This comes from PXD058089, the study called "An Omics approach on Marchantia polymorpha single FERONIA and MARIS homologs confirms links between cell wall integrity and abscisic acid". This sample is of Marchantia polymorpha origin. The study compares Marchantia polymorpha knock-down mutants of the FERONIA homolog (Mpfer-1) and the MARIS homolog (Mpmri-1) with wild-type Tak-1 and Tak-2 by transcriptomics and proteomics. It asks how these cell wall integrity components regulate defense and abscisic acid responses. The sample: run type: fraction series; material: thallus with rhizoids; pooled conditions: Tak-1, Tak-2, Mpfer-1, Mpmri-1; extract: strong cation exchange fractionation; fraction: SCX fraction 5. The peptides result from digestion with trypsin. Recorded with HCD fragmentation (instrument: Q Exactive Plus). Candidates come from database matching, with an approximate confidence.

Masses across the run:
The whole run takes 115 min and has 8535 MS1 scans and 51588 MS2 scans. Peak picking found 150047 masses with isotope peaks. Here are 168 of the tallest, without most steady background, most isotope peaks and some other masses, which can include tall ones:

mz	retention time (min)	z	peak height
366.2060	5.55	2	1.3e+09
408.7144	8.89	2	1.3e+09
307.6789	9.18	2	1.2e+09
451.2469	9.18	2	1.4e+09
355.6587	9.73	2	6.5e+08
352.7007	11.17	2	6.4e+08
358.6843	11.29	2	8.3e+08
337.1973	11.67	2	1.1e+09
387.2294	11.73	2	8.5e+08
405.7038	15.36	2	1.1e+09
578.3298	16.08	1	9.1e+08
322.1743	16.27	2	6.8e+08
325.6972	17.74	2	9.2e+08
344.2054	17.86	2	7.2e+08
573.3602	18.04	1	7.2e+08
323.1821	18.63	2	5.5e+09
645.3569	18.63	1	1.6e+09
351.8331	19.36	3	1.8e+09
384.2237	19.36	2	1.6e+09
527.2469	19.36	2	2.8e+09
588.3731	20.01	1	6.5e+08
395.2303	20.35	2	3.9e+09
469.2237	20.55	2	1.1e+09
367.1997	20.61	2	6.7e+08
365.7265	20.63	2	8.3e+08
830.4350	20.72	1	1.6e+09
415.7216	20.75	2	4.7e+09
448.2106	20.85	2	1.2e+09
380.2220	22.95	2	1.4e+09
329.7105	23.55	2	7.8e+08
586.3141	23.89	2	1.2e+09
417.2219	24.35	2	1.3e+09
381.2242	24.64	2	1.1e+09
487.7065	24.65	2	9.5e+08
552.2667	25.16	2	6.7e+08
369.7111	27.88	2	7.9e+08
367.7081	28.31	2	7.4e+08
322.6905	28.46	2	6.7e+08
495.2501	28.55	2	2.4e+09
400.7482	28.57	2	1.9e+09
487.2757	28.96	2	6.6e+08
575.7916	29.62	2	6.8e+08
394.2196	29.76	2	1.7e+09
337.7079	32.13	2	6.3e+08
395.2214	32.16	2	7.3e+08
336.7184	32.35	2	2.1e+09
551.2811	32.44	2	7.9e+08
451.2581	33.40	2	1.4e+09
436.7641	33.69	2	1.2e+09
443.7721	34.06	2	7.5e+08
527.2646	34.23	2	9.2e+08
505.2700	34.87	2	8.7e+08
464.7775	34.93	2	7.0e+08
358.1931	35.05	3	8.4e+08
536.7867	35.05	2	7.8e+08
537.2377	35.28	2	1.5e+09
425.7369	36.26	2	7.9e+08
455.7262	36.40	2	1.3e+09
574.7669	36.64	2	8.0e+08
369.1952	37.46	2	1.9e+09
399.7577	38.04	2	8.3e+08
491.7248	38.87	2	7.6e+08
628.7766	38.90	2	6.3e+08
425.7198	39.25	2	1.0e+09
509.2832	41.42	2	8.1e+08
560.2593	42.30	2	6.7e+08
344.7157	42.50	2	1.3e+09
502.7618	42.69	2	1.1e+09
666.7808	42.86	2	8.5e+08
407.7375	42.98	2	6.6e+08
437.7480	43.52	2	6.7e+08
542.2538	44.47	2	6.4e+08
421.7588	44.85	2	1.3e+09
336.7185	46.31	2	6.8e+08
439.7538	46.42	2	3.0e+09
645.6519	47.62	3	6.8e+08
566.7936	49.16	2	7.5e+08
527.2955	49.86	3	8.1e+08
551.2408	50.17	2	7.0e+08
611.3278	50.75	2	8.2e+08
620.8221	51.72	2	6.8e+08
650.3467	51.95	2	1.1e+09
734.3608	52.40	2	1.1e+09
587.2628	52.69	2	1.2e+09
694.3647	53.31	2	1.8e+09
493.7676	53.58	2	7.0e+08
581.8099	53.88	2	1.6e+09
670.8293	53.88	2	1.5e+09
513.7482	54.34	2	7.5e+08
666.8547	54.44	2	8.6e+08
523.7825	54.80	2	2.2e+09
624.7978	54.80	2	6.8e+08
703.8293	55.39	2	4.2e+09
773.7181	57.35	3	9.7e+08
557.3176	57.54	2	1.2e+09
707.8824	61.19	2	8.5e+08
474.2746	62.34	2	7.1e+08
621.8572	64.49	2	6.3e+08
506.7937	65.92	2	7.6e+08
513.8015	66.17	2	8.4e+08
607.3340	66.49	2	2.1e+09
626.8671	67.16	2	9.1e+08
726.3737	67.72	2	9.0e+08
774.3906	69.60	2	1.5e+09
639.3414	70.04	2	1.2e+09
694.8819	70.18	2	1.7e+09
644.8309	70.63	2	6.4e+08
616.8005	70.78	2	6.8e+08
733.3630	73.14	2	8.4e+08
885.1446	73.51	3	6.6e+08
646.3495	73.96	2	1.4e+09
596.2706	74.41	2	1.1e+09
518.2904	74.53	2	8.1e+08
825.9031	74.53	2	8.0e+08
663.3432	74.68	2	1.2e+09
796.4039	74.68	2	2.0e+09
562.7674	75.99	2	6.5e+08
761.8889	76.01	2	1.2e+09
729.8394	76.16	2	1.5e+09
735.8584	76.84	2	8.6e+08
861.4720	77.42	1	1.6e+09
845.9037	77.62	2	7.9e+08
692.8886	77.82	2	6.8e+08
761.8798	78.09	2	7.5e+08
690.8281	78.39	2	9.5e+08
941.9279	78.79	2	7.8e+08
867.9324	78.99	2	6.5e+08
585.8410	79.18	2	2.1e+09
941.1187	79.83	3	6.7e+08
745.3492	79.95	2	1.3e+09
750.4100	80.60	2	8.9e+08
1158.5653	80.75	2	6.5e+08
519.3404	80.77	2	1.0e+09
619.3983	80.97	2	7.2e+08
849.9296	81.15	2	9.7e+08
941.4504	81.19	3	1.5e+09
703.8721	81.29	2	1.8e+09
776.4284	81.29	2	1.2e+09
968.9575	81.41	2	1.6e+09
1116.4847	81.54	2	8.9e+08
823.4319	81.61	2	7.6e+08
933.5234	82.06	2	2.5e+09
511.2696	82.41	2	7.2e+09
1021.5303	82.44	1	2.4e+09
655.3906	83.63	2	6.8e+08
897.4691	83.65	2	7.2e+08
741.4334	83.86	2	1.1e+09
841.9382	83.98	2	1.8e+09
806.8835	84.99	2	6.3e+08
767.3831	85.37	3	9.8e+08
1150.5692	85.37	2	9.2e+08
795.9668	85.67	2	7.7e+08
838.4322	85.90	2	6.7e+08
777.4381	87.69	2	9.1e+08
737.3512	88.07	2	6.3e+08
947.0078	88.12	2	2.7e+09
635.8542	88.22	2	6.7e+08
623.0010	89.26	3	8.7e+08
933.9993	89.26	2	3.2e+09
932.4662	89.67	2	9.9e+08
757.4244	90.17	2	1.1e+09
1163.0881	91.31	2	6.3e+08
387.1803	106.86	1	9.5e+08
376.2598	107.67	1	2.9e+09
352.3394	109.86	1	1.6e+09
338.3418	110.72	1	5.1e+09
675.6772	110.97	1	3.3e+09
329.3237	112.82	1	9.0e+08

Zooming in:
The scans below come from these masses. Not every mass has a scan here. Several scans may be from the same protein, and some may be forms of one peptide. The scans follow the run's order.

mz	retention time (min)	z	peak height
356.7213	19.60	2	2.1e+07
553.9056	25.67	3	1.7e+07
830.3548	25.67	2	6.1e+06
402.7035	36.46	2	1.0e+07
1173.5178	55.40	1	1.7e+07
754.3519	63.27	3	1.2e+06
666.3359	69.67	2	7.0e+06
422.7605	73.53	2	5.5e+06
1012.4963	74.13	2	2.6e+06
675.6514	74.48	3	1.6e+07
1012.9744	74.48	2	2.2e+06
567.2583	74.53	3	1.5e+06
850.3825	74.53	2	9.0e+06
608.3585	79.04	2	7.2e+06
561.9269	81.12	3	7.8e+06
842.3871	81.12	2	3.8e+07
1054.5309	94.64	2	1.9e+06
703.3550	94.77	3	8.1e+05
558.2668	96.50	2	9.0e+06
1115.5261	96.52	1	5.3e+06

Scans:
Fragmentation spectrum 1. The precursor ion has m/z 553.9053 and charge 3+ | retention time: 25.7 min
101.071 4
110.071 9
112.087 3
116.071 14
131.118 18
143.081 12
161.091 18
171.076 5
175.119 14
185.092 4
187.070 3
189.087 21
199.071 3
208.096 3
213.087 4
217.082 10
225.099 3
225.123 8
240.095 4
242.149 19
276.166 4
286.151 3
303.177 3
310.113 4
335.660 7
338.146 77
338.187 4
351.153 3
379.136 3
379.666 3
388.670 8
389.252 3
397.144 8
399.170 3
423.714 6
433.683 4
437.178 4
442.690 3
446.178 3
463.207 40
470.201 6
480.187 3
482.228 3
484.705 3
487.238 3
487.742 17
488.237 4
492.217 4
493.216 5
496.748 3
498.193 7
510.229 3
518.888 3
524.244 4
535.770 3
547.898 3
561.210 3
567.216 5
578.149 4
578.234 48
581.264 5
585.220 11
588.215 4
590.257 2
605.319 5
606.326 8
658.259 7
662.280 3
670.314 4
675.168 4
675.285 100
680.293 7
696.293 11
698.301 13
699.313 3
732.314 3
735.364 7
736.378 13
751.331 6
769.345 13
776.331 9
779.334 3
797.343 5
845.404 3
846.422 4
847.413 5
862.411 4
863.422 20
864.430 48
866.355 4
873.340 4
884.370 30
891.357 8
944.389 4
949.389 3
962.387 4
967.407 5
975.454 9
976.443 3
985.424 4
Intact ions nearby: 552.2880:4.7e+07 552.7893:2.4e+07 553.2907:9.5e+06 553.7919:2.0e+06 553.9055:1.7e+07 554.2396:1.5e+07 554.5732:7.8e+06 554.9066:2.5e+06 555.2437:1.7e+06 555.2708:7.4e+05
Assignments:
101.071	immonium Q
110.071	immonium H
112.087	immonium R-NH3
161.091	a2
171.076	b2-H2O
175.119	y1
185.092	internal-PD-CO
187.070	internal-AD
189.087	b2
199.071	internal-DT-H2O
213.087	internal-PD
217.082	internal-DT
225.099	internal-HS
286.151	y2-NH3
303.177	y2
310.113	internal-GDH
338.146	y5++
379.666	y6-H2O++
388.670	y6++
397.144	internal-GDHS
433.683	b9-H2O++
437.178	y7-H2O++
442.690	b9++
446.178	y7++
463.207	y3
470.201	a5
480.187	b5-H2O
493.216	b10++
498.193	b5
547.898	prec-H2O+++
561.210	y4-NH3
567.216	b6-H2O
578.234	y4
585.220	b6
658.259	y5-NH3
670.314	a7
675.285	y5
680.293	b7-H2O
698.301	b7
751.331	b8-H2O
769.345	b8
776.331	y6
866.355	b9-H2O
873.340	y7-H2O
884.370	b9
891.357	y7
944.389	y8-H2O
962.387	y8
967.407	b10-H2O
985.424	b10
Possible sequences:
* STGDHSLADTPDC[Carbamidomethyl]QR (0.99)

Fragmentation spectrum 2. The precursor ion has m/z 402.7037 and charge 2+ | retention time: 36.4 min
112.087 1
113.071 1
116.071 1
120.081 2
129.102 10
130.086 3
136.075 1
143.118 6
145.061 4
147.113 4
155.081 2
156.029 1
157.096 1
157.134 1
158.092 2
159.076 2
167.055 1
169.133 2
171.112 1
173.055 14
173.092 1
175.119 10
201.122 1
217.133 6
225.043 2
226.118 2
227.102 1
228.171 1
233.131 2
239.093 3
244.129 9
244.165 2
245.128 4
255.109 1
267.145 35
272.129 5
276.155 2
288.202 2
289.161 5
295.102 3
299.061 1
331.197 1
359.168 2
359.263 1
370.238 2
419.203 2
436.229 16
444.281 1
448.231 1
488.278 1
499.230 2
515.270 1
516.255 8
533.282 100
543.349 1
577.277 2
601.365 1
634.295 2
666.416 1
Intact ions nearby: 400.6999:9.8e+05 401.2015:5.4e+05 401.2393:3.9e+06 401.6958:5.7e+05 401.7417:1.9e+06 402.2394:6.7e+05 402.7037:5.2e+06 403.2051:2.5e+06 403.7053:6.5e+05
Assignments:
112.087	immonium R-NH3
120.081	immonium F
129.102	internal-GV-CO
145.061	a2
157.096	internal-GV
158.092	y1-NH3
173.055	b2
175.119	y1
217.133	internal-PF-CO
244.129	a3
245.128	internal-PF
267.145	y4++
289.161	y2
419.203	y3-NH3
436.229	y3
515.270	y4-H2O
533.282	y4
Possible sequences:
* DGVPFNR (0.99)

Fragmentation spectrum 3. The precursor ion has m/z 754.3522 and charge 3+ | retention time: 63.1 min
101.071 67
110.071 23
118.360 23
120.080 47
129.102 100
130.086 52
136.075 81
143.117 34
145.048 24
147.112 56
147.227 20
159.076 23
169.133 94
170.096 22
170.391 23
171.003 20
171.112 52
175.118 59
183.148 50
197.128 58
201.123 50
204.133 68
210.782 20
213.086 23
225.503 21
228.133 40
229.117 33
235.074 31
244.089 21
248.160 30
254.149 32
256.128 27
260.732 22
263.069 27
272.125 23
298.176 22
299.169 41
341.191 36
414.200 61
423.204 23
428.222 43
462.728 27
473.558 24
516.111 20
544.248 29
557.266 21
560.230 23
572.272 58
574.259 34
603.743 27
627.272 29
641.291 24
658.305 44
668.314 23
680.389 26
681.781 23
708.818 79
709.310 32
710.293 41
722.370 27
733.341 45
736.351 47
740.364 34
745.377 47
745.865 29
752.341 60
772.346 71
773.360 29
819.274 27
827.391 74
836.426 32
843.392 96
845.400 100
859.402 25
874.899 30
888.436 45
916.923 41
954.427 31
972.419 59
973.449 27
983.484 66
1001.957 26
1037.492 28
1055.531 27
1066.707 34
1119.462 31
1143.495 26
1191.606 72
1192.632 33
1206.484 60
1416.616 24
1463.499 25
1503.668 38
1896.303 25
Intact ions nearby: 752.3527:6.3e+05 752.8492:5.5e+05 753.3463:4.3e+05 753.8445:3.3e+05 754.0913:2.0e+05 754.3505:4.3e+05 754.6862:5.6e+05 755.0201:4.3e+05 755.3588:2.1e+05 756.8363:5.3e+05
Assignments:
110.071	immonium H
129.102	y1-H2O
130.086	y1-NH3
147.112	y1
169.133	a2
197.128	b2
204.133	y2
298.176	internal-SPL
341.191	y3
428.222	y4
557.266	y5
560.230	y10++
572.272	b5
603.743	y11++
641.291	b6-H2O
658.305	y6
708.818	y13++
740.364	b7-H2O
752.341	y14++
772.346	y7
827.391	b8-H2O
843.392	y8
845.400	b8
954.427	y9-H2O
972.419	y9
1055.531	b10
1119.462	y10
1206.484	y11
1416.616	y13
1503.668	y14
Possible sequences:
* PVDM[Oxidation]LSVSPLSM[Oxidation]EANTESHGK (0.99)

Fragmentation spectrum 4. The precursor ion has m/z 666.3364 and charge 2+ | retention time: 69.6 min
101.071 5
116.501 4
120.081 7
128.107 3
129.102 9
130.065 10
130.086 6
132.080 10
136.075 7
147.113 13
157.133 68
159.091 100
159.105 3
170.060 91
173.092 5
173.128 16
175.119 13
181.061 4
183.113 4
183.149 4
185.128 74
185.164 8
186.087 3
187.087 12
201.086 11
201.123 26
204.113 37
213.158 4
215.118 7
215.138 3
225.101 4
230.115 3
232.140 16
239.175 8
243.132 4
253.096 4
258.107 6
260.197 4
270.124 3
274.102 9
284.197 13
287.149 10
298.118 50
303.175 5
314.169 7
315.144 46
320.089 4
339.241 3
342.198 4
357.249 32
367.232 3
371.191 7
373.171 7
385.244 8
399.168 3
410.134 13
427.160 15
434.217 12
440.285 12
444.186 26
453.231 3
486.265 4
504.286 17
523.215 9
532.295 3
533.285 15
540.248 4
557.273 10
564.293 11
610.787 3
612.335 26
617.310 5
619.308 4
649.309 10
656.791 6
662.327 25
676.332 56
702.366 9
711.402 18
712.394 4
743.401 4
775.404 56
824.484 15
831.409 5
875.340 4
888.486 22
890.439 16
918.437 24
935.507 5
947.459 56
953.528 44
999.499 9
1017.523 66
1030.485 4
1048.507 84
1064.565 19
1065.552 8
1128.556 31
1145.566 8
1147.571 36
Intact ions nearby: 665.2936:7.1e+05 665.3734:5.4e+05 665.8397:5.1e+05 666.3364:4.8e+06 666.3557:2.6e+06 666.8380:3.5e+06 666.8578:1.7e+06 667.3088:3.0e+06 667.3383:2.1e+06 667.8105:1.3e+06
Assignments:
101.071	immonium Q
129.102	y1-H2O
130.086	y1-NH3
147.113	y1
159.091	immonium W
260.197	y2
287.149	a2
298.118	b2-NH3
315.144	b2
320.089	internal-GDM[Oxidation]
339.241	y3-H2O
357.249	y3
371.191	internal-QEL
427.160	b3-NH3
440.285	y4-CH4SO
444.186	b3
504.286	y4
540.248	b4-NH3
557.273	b4
564.293	y10-H2O++
612.335	y6-CH4SO
619.308	y5
676.332	y6
711.402	y7-CH4SO
775.404	y7
824.484	y8-CH4SO
888.486	y8
953.528	y9-CH4SO
1017.523	y9
1128.556	y10-NH3
Possible sequences:
* WQELVGDM[Oxidation]PLK (0.99)
Looks chimeric with: EALVSEGWQVGR, charge 2, m/z 665.84; its peaks: y1 175.119, b2 201.086, y2 232.140, b3 314.169, y6 702.366, y7 831.409, y8 918.437

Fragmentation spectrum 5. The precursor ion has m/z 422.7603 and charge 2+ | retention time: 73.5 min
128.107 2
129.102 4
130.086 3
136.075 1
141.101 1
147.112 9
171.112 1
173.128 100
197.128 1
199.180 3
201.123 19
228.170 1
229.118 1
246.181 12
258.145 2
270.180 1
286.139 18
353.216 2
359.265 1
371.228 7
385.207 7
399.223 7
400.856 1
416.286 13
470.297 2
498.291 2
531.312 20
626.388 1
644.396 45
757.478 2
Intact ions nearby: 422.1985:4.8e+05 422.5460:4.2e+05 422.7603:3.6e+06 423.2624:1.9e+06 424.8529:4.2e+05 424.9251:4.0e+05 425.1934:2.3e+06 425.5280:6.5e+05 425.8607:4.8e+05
Assignments: no assignments
Possible sequences: none found

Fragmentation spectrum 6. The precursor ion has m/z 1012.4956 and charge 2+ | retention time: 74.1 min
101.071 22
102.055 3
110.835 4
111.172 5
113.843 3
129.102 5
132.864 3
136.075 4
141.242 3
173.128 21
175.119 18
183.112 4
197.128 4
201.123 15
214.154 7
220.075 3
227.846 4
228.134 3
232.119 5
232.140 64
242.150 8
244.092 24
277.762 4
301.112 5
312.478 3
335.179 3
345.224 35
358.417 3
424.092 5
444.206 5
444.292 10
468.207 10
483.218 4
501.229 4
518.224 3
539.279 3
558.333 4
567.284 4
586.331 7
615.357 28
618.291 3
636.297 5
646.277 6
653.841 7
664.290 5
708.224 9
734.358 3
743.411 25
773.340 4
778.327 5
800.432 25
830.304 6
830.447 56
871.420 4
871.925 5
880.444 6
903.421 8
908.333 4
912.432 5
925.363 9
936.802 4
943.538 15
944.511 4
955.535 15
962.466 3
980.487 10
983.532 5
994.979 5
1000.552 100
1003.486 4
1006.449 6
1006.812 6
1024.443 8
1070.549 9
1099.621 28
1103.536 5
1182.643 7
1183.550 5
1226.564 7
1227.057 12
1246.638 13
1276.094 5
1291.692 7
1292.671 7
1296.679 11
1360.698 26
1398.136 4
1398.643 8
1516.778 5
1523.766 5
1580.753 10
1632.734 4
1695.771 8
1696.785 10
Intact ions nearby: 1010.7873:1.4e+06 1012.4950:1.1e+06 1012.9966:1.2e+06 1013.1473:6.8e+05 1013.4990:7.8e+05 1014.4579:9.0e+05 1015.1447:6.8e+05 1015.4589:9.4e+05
Assignments:
101.071	immonium Q
136.075	immonium Y
173.128	a2
175.119	y1
183.112	b2-H2O
201.123	b2
214.154	internal-LQ-CO
232.140	y2
242.150	internal-LQ
244.092	internal-QD
301.112	internal-QDG
345.224	y3
444.206	b4
444.292	y4
483.218	b5-H2O
501.229	b5
558.333	y5
615.357	y6
636.297	a6
646.277	b6-H2O
664.290	b6
743.411	y7
778.327	b7
830.447	y8
903.421	y17-H2O++
908.333	b8-NH3
912.432	y17++
925.363	b8
943.538	y9
983.532	y10-NH3
1000.552	y10
1003.486	prec-H2O++
1024.443	b9
1099.621	y11
1246.638	y12
1360.698	y13
1516.778	y15-CH4SO
1523.766	y14
Possible sequences:
* SLQDGYNM[Oxidation]VGLSQGNVIGR (0.99)

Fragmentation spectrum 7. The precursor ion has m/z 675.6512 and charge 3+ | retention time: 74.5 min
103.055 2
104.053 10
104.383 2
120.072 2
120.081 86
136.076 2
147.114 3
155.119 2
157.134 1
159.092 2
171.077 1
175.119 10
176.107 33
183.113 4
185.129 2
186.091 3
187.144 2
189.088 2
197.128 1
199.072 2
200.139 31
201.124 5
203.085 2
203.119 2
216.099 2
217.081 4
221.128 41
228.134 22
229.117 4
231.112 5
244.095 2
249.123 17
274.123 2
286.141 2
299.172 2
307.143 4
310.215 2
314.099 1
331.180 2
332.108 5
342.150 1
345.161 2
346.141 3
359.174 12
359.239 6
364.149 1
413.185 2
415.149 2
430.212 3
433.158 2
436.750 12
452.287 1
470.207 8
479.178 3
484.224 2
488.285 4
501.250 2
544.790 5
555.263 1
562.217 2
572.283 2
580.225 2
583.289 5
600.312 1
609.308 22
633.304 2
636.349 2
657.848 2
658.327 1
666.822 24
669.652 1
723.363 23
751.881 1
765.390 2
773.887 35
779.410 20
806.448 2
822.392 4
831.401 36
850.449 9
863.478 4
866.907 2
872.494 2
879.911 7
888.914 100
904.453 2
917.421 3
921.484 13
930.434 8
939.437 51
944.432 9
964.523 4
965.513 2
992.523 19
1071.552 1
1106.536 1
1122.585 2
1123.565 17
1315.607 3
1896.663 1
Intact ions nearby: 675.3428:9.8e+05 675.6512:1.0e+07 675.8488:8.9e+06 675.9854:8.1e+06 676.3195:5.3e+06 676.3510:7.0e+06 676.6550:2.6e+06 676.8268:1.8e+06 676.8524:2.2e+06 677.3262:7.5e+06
Assignments:
120.081	immonium F
157.134	internal-AI-CO
175.119	y1
185.129	internal-AI
189.088	internal-TD-CO
199.072	internal-TD-H2O
217.081	internal-TD
221.128	a2
231.112	b2-H2O
249.123	b2
314.099	internal-TDD-H2O
332.108	internal-TDD
346.141	b3-H2O
359.239	y3
364.149	b3
433.158	internal-TDDT
436.750	y7++
479.178	b4
488.285	y4
544.790	y9++
562.217	b5-H2O
580.225	b5
609.308	y10++
666.822	y11++
669.652	prec-H2O+++
723.363	y12++
773.887	y13++
822.392	y14-H2O++
831.401	y14++
872.494	y7
879.911	y15-H2O++
888.914	y15++
930.434	y16-H2O++
939.437	y16++
1315.607	y11-NH3
Possible sequences:
* FTDDTIDETDRVEEAIR (0.99)
Looks chimeric with: DLGTTGGINLYAR, charge 2, m/z 675.85; its peaks: b2 229.117, b3 286.141, y5 636.349, y7 806.448, y8 863.478, y9 964.523, y11 1122.585

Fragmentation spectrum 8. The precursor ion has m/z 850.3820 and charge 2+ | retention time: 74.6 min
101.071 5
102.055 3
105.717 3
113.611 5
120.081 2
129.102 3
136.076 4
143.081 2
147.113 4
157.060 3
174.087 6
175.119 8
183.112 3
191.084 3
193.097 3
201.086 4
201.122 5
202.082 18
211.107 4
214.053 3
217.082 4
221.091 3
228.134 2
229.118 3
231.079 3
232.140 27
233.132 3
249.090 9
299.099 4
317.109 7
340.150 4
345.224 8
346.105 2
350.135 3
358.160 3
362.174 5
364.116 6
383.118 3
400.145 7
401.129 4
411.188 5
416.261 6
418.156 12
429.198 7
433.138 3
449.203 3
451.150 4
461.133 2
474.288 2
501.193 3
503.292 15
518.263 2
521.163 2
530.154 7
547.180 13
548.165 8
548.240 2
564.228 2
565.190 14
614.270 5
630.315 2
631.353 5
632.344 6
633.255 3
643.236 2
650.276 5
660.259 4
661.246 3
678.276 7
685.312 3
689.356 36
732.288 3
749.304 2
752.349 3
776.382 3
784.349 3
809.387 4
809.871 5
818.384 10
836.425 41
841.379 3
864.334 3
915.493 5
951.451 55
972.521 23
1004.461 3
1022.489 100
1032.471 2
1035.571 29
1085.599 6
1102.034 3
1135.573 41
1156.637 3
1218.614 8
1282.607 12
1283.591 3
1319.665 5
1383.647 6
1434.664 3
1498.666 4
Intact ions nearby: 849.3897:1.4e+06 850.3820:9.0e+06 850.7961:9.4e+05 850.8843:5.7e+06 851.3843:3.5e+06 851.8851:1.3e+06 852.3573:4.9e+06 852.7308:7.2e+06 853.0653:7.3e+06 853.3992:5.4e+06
Assignments:
102.055	immonium E
120.081	immonium F
174.087	a2
175.119	y1
202.082	b2
217.082	internal-DT
231.079	internal-TM[Oxidation]-H2O
232.140	y2
249.090	internal-TM[Oxidation]
299.099	b3-H2O
317.109	b3
345.224	y3
346.105	internal-DTM[Oxidation]-H2O
362.174	internal-TM[Oxidation]I
364.116	internal-DTM[Oxidation]
400.145	b4-H2O
401.129	b4-NH3
416.261	y4
418.156	b4
451.150	internal-SDTM[Oxidation]
501.193	b5-CH4SO
503.292	y5
547.180	b5-H2O
548.165	b5-NH3
565.190	b5
650.276	a6
660.259	b6-H2O
661.246	b6-NH3
678.276	b6
685.312	b7-CH4SO
689.356	y7
732.288	b7-NH3
784.349	y15-H2O++
818.384	prec-CH4SO++
836.425	y8
841.379	prec-H2O++
864.334	b8
951.451	y9
1022.489	y10
1135.573	y11
1218.614	y12-CH4SO
1282.607	y12
1319.665	y13-CH4SO
1383.647	y13
Possible sequences:
* NSDTM[Oxidation]IADFGESAIGR (0.99)

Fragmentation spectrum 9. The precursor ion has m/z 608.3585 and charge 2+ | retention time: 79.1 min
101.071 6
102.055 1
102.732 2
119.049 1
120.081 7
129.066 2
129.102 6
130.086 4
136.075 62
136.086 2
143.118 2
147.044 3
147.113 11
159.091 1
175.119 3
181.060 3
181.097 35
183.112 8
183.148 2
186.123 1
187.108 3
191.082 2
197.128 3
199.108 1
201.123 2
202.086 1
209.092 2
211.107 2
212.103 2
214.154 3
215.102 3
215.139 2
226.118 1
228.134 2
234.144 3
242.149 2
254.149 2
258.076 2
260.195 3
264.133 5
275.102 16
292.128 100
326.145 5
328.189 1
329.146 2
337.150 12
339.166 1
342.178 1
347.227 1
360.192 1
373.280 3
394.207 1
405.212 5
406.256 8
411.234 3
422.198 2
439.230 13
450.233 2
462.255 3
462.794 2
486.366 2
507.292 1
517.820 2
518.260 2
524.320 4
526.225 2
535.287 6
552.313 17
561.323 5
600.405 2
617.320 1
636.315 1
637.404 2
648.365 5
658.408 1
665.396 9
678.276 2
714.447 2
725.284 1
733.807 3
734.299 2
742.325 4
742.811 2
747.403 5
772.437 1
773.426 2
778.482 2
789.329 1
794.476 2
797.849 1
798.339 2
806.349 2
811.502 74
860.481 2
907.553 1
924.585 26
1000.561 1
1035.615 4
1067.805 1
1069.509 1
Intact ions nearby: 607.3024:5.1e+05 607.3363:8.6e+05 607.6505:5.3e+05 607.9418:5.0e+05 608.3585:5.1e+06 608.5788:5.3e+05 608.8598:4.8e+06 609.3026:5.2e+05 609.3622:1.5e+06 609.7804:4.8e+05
Assignments:
101.071	immonium Q
129.102	y1-H2O
130.086	y1-NH3
136.075	immonium Y
147.113	y1
212.103	internal-PN
214.154	internal-QI-CO
228.134	internal-NL
242.149	internal-QI
260.195	y2
264.133	a2
275.102	b2-NH3
292.128	b2
326.145	internal-PNN
342.178	internal-NNL
373.280	y3
405.212	b3
406.256	y7++
439.230	internal-IPNN
462.794	y8++
486.366	y4
552.313	internal-PNNLL
600.405	y5
665.396	internal-PNNLLI
714.447	y6
794.476	y7-NH3
811.502	y7
907.553	y8-NH3
924.585	y8
1035.615	y9-NH3
Possible sequences:
* YQIPNNLLIK (0.99)

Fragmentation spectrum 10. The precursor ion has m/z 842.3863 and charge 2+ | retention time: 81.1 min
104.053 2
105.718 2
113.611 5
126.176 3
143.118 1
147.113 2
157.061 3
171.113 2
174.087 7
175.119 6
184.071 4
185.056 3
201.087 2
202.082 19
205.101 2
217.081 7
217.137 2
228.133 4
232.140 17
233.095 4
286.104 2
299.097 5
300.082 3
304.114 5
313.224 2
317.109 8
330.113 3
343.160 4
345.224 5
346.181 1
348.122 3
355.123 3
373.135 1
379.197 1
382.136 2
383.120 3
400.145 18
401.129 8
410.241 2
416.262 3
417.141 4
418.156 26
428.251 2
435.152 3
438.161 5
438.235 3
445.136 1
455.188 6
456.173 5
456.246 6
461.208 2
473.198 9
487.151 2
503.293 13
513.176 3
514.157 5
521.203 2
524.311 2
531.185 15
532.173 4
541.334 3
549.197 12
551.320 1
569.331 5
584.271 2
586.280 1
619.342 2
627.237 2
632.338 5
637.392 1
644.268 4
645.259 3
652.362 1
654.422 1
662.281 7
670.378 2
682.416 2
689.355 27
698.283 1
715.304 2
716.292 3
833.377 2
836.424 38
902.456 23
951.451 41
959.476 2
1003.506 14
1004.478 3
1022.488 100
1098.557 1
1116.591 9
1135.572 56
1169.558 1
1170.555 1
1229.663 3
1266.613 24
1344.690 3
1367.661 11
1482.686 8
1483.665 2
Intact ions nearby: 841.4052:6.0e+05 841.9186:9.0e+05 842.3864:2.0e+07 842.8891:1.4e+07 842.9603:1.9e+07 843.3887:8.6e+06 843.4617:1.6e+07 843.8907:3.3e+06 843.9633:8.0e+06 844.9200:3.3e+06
Against scan 8, the neutral mass is about 15.99 Da lighter. Recurring here: that scan's y3, y4, y5, y7, y8, y9, y10 and y11. Shifted by that mass: scan 8's b5 to 549.197, b6 to 662.281, y12 to 1266.613, y13 to 1367.661.
Assignments:
104.053	immonium M
174.087	a2
175.119	y1
184.071	b2-H2O
185.056	b2-NH3
202.082	b2
205.101	internal-TM-CO
217.081	internal-DT
232.140	y2
233.095	internal-TM
286.104	internal-SDT-H2O
299.097	b3-H2O
300.082	b3-NH3
304.114	internal-SDT
317.109	b3
330.113	internal-DTM-H2O
345.224	y3
346.181	internal-TMI
348.122	internal-DTM
400.145	b4-H2O
401.129	b4-NH3
416.262	y4
418.156	b4
435.152	internal-SDTM
461.208	internal-DTMI
503.293	y5
521.203	a5
531.185	b5-H2O
532.173	b5-NH3
549.197	b5
632.338	y6
644.268	b6-H2O
645.259	b6-NH3
662.281	b6
689.355	y7
715.304	b7-H2O
716.292	b7-NH3
833.377	prec-H2O++
836.424	y8
951.451	y9
1004.478	y10-H2O
1022.488	y10
1135.572	y11
1266.613	y12
1367.661	y13
1482.686	y14
Possible sequences:
* NSDTMIADFGESAIGR (0.99)
Looks chimeric with: LGGLDLLTPADTQATAK, charge 2, m/z 842.96; its peaks: y1 147.113, b2 171.113, b3 228.133, b5 456.246, b6 569.331, y6 619.342, b7 682.416, y9 902.456, y10 1003.506, y11 1116.591, y13 1344.690

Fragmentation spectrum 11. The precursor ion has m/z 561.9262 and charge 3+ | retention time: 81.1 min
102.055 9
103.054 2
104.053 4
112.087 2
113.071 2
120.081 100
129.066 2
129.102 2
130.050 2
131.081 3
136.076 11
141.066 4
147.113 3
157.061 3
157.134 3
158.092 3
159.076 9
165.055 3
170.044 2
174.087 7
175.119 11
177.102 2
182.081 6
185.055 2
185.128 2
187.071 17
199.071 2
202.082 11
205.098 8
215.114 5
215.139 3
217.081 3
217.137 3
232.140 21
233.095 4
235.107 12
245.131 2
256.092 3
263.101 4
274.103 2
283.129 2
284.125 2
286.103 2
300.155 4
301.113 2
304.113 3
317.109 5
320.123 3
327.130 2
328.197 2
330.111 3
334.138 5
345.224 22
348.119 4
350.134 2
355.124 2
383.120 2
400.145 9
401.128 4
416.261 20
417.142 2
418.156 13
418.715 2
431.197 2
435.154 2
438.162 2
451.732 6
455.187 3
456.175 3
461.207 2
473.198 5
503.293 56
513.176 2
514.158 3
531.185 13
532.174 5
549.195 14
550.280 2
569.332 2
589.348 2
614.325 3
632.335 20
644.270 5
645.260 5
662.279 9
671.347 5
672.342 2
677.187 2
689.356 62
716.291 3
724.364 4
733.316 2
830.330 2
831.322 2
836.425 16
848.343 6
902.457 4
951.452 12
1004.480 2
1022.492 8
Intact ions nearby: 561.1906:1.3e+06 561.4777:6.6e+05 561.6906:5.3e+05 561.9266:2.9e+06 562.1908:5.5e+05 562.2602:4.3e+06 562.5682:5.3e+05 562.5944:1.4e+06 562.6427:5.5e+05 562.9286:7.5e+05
Same neutral mass as scan 10, at another charge and at about the same time. Shared peaks include scan 10's y3, y4, y5, y6, y7, y8, y9 and y10.
Assignments:
102.055	immonium E
104.053	immonium M
112.087	immonium R-NH3
120.081	immonium F
131.081	internal-SA-CO
141.066	internal-SA-H2O
157.134	internal-IA-CO
158.092	y1-NH3
159.076	internal-SA
174.087	a2
175.119	y1
177.102	internal-FG-CO
185.055	b2-NH3
185.128	internal-IA
187.071	internal-AD
199.071	internal-DT-H2O
202.082	b2
205.098	internal-FG
215.114	y2-NH3
217.081	internal-DT
217.137	internal-MI-CO
232.140	y2
233.095	internal-TM
235.107	internal-DF-CO
245.131	internal-MI
256.092	internal-GES-H2O
263.101	internal-DF
274.103	internal-GES
286.103	internal-SDT-H2O
300.155	internal-IAD
304.113	internal-SDT
317.109	b3
320.123	internal-DFG
328.197	y3-NH3
330.111	internal-DTM-H2O
334.138	internal-ADF
345.224	y3
348.119	internal-DTM
400.145	b4-H2O
401.128	b4-NH3
416.261	y4
418.156	b4
418.715	y8++
431.197	internal-MIAD
435.154	internal-SDTM
461.207	internal-DTMI
503.293	y5
531.185	b5-H2O
532.174	b5-NH3
549.195	b5
614.325	y6-H2O
632.335	y6
644.270	b6-H2O
645.260	b6-NH3
662.279	b6
671.347	y7-H2O
689.356	y7
716.291	b7-NH3
733.316	b7
830.330	b8-H2O
831.322	b8-NH3
836.425	y8
848.343	b8
951.452	y9
1004.480	y10-H2O
1022.492	y10
Possible sequences:
* NSDTMIADFGESAIGR (0.99)

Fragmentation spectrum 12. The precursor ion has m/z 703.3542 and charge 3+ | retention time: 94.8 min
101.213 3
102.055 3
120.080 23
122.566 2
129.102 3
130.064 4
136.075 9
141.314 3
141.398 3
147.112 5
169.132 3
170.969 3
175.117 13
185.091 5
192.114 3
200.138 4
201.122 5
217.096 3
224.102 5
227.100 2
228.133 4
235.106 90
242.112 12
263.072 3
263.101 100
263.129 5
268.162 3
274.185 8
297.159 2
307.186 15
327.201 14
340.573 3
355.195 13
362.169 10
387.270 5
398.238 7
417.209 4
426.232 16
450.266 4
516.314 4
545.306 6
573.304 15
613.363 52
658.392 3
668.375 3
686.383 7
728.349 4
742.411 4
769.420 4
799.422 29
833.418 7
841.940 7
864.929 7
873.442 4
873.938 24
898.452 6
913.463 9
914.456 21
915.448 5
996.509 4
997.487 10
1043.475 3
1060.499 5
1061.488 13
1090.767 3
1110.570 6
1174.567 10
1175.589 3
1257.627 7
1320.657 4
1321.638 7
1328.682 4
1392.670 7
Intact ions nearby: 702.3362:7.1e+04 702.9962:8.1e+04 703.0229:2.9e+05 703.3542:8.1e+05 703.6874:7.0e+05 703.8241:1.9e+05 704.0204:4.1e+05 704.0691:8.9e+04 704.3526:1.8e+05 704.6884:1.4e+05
Assignments:
102.055	immonium E
120.080	immonium F
175.117	y1
185.091	internal-PS
224.102	internal-PSG-H2O
227.100	internal-EP
235.106	a2
242.112	internal-PSG
263.101	b2
274.185	y2
307.186	y5++
355.195	internal-PSGL
362.169	b3
387.270	y3
426.232	internal-PSGLA
516.314	y4
573.304	internal-PSGLAF
613.363	y5
742.411	y6
799.422	y7
841.940	y16-CH4SO++
864.929	y16-H2O++
873.938	y16++
914.456	y8
997.487	y9-CH4SO
1043.475	y9-H2O
1061.488	y9
1110.570	y10-CH4SO
1174.567	y10
1321.638	y11
1328.682	y12-CH4SO
1392.670	y12
Possible sequences:
* DFVPSGLAFLM[Oxidation]N[Deamidated]GEPEIVR (0.99)

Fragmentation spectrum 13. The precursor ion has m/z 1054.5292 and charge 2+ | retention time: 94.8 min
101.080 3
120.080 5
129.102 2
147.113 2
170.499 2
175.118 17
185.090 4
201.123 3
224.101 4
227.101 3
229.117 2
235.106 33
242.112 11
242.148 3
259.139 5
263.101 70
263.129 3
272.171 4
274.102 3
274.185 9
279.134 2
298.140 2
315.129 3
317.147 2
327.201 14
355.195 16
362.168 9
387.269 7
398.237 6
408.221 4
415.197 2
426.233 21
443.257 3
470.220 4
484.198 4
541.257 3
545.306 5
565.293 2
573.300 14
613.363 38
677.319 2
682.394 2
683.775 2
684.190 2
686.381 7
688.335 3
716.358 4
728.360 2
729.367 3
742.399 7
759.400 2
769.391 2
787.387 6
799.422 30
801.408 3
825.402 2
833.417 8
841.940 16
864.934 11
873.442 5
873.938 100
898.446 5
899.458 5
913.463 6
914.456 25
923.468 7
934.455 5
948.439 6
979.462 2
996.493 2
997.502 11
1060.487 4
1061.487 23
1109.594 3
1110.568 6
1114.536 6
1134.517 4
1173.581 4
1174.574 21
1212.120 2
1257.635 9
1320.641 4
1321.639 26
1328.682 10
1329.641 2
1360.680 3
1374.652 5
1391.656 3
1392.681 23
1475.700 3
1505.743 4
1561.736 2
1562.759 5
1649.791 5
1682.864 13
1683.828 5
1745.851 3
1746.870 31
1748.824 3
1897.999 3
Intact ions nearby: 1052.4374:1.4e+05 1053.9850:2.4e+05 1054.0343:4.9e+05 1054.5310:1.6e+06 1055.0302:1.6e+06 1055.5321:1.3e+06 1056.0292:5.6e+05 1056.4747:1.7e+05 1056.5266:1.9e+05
The same neutral mass as scan 12, in a different charge state and at about the same time. The peaks in common include scan 12's y6, y7, y8, y9, y10, y11, y12 and y16++.
Assignments:
120.080	immonium F
175.118	y1
185.090	internal-PS
224.101	internal-PSG-H2O
227.101	internal-EP
235.106	a2
242.112	internal-PSG
242.148	internal-GLA
263.101	b2
274.185	y2
355.195	internal-PSGL
362.168	b3
387.269	y3
426.233	internal-PSGLA
573.300	internal-PSGLAF
613.363	y5
688.335	y12-NH3++
716.358	b7
742.399	y6
759.400	a8
769.391	b8-H2O
787.387	b8
799.422	y7
825.402	y15++
841.940	y16-CH4SO++
864.934	y16-H2O++
873.938	y16++
914.456	y8
923.468	y17++
934.455	b9
1061.487	y9
1110.568	y10-CH4SO
1174.574	y10
1257.635	y11-CH4SO
1321.639	y11
1328.682	y12-CH4SO
1374.652	y12-H2O
1392.681	y12
1505.743	y13
1562.759	y14
1649.791	y15
1682.864	y16-CH4SO
1746.870	y16
Possible sequences:
* DFVPSGLAFLM[Oxidation]N[Deamidated]GEPEIVR (0.90)

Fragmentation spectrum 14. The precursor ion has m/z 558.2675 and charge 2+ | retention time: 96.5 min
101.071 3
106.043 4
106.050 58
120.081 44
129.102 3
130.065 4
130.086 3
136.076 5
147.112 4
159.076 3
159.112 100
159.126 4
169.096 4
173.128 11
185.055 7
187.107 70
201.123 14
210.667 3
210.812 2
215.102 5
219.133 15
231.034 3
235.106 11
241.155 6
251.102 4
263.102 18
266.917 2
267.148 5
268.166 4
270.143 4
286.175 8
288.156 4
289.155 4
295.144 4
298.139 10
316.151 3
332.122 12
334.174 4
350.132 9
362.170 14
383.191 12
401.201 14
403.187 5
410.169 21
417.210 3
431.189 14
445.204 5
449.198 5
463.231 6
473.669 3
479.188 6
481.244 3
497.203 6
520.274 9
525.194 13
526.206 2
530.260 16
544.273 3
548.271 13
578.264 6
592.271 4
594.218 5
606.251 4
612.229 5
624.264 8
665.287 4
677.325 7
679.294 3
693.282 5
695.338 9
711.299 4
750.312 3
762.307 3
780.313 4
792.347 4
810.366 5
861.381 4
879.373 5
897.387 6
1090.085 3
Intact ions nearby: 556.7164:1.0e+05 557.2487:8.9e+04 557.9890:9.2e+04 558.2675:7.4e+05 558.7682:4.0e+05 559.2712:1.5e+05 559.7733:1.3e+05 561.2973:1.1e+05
Assignments:
106.050	y1
120.081	immonium F
159.112	a2
169.096	b2-H2O
187.107	b2
201.123	y2-H2O
215.102	internal-VD
219.133	y2
235.106	internal-DF-CO
263.102	internal-DF
267.148	internal-FF-CO
268.166	b3-H2O
286.175	b3
288.156	y3-H2O
295.144	internal-FF
298.139	internal-DSL-H2O
316.151	internal-DSL
332.122	internal-FDS-H2O
350.132	internal-FDS
362.170	internal-VDF
383.191	b4-H2O
401.201	b4
410.169	internal-DFF
497.203	internal-FFDS
520.274	a5
525.194	internal-DFFD
530.260	b5-H2O
548.271	b5
677.325	b6-H2O
695.338	b6
792.347	b7-H2O
810.366	b7
897.387	b8
Possible sequences:
* SVVDFFDSLS (0.99)

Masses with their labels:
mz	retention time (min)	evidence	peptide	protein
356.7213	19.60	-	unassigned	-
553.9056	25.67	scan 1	STGDHSLADTPDC[Carbamidomethyl]QR	Alkaline/neutral invertase (A0A176WNW2)
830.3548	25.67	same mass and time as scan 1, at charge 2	STGDHSLADTPDC[Carbamidomethyl]QR	Alkaline/neutral invertase (A0A176WNW2)
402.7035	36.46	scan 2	DGVPFNR	Uncharacterized protein (A0AAF6BEA5)
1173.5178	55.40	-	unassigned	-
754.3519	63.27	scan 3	PVDM[Oxidation]LSVSPLSM[Oxidation]EANTESHGK	Alkaline/neutral invertase (A0A176WNW2)
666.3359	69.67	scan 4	WQELVGDM[Oxidation]PLK	Alkaline/neutral invertase (A0A176WNW2)
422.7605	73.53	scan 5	unassigned	-
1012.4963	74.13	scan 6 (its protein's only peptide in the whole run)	SLQDGYNM[Oxidation]VGLSQGNVIGR	Palmitoyl-protein thioesterase 1 (A0A176VGU9) (rests on one peptide)
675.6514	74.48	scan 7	FTDDTIDETDRVEEAIR	Uncharacterized protein (A0AAF6BEA5)
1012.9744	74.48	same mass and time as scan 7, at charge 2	FTDDTIDETDRVEEAIR	Uncharacterized protein (A0AAF6BEA5)
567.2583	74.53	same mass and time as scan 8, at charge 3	NSDTM[Oxidation]IADFGESAIGR	Alkaline/neutral invertase (A0A176WNW2)
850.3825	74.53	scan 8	NSDTM[Oxidation]IADFGESAIGR	Alkaline/neutral invertase (A0A176WNW2)
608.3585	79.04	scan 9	YQIPNNLLIK	Uncharacterized protein (A0AAF6BEA5)
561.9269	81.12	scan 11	NSDTMIADFGESAIGR	Alkaline/neutral invertase (A0A176WNW2)
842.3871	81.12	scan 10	NSDTMIADFGESAIGR	Alkaline/neutral invertase (A0A176WNW2)
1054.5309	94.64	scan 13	DFVPSGLAFLM[Oxidation]N[Deamidated]GEPEIVR	Alkaline/neutral invertase (A0A176WNW2)
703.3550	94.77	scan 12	DFVPSGLAFLM[Oxidation]N[Deamidated]GEPEIVR	Alkaline/neutral invertase (A0A176WNW2)
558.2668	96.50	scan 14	SVVDFFDSLS	Uncharacterized protein (A0AAF6BEA5)
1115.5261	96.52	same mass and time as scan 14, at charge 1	SVVDFFDSLS	Uncharacterized protein (A0AAF6BEA5)

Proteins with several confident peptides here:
- Scans 1, 3, 4, 8, 10, 11, 12 and 13: 5 peptides of Alkaline/neutral invertase (AXG93_2528s2080, A0A176WNW2). These scans cover residues 2-22, 161-179, 218-233, 253-267 and 443-453 of its 587 residues.
- Scans 2, 7, 9 and 14: 4 peptides of Uncharacterized protein (Mp_5g02740, A0AAF6BEA5). These scans cover residues 182-188, 333-359 and 417-426 of its 426 residues.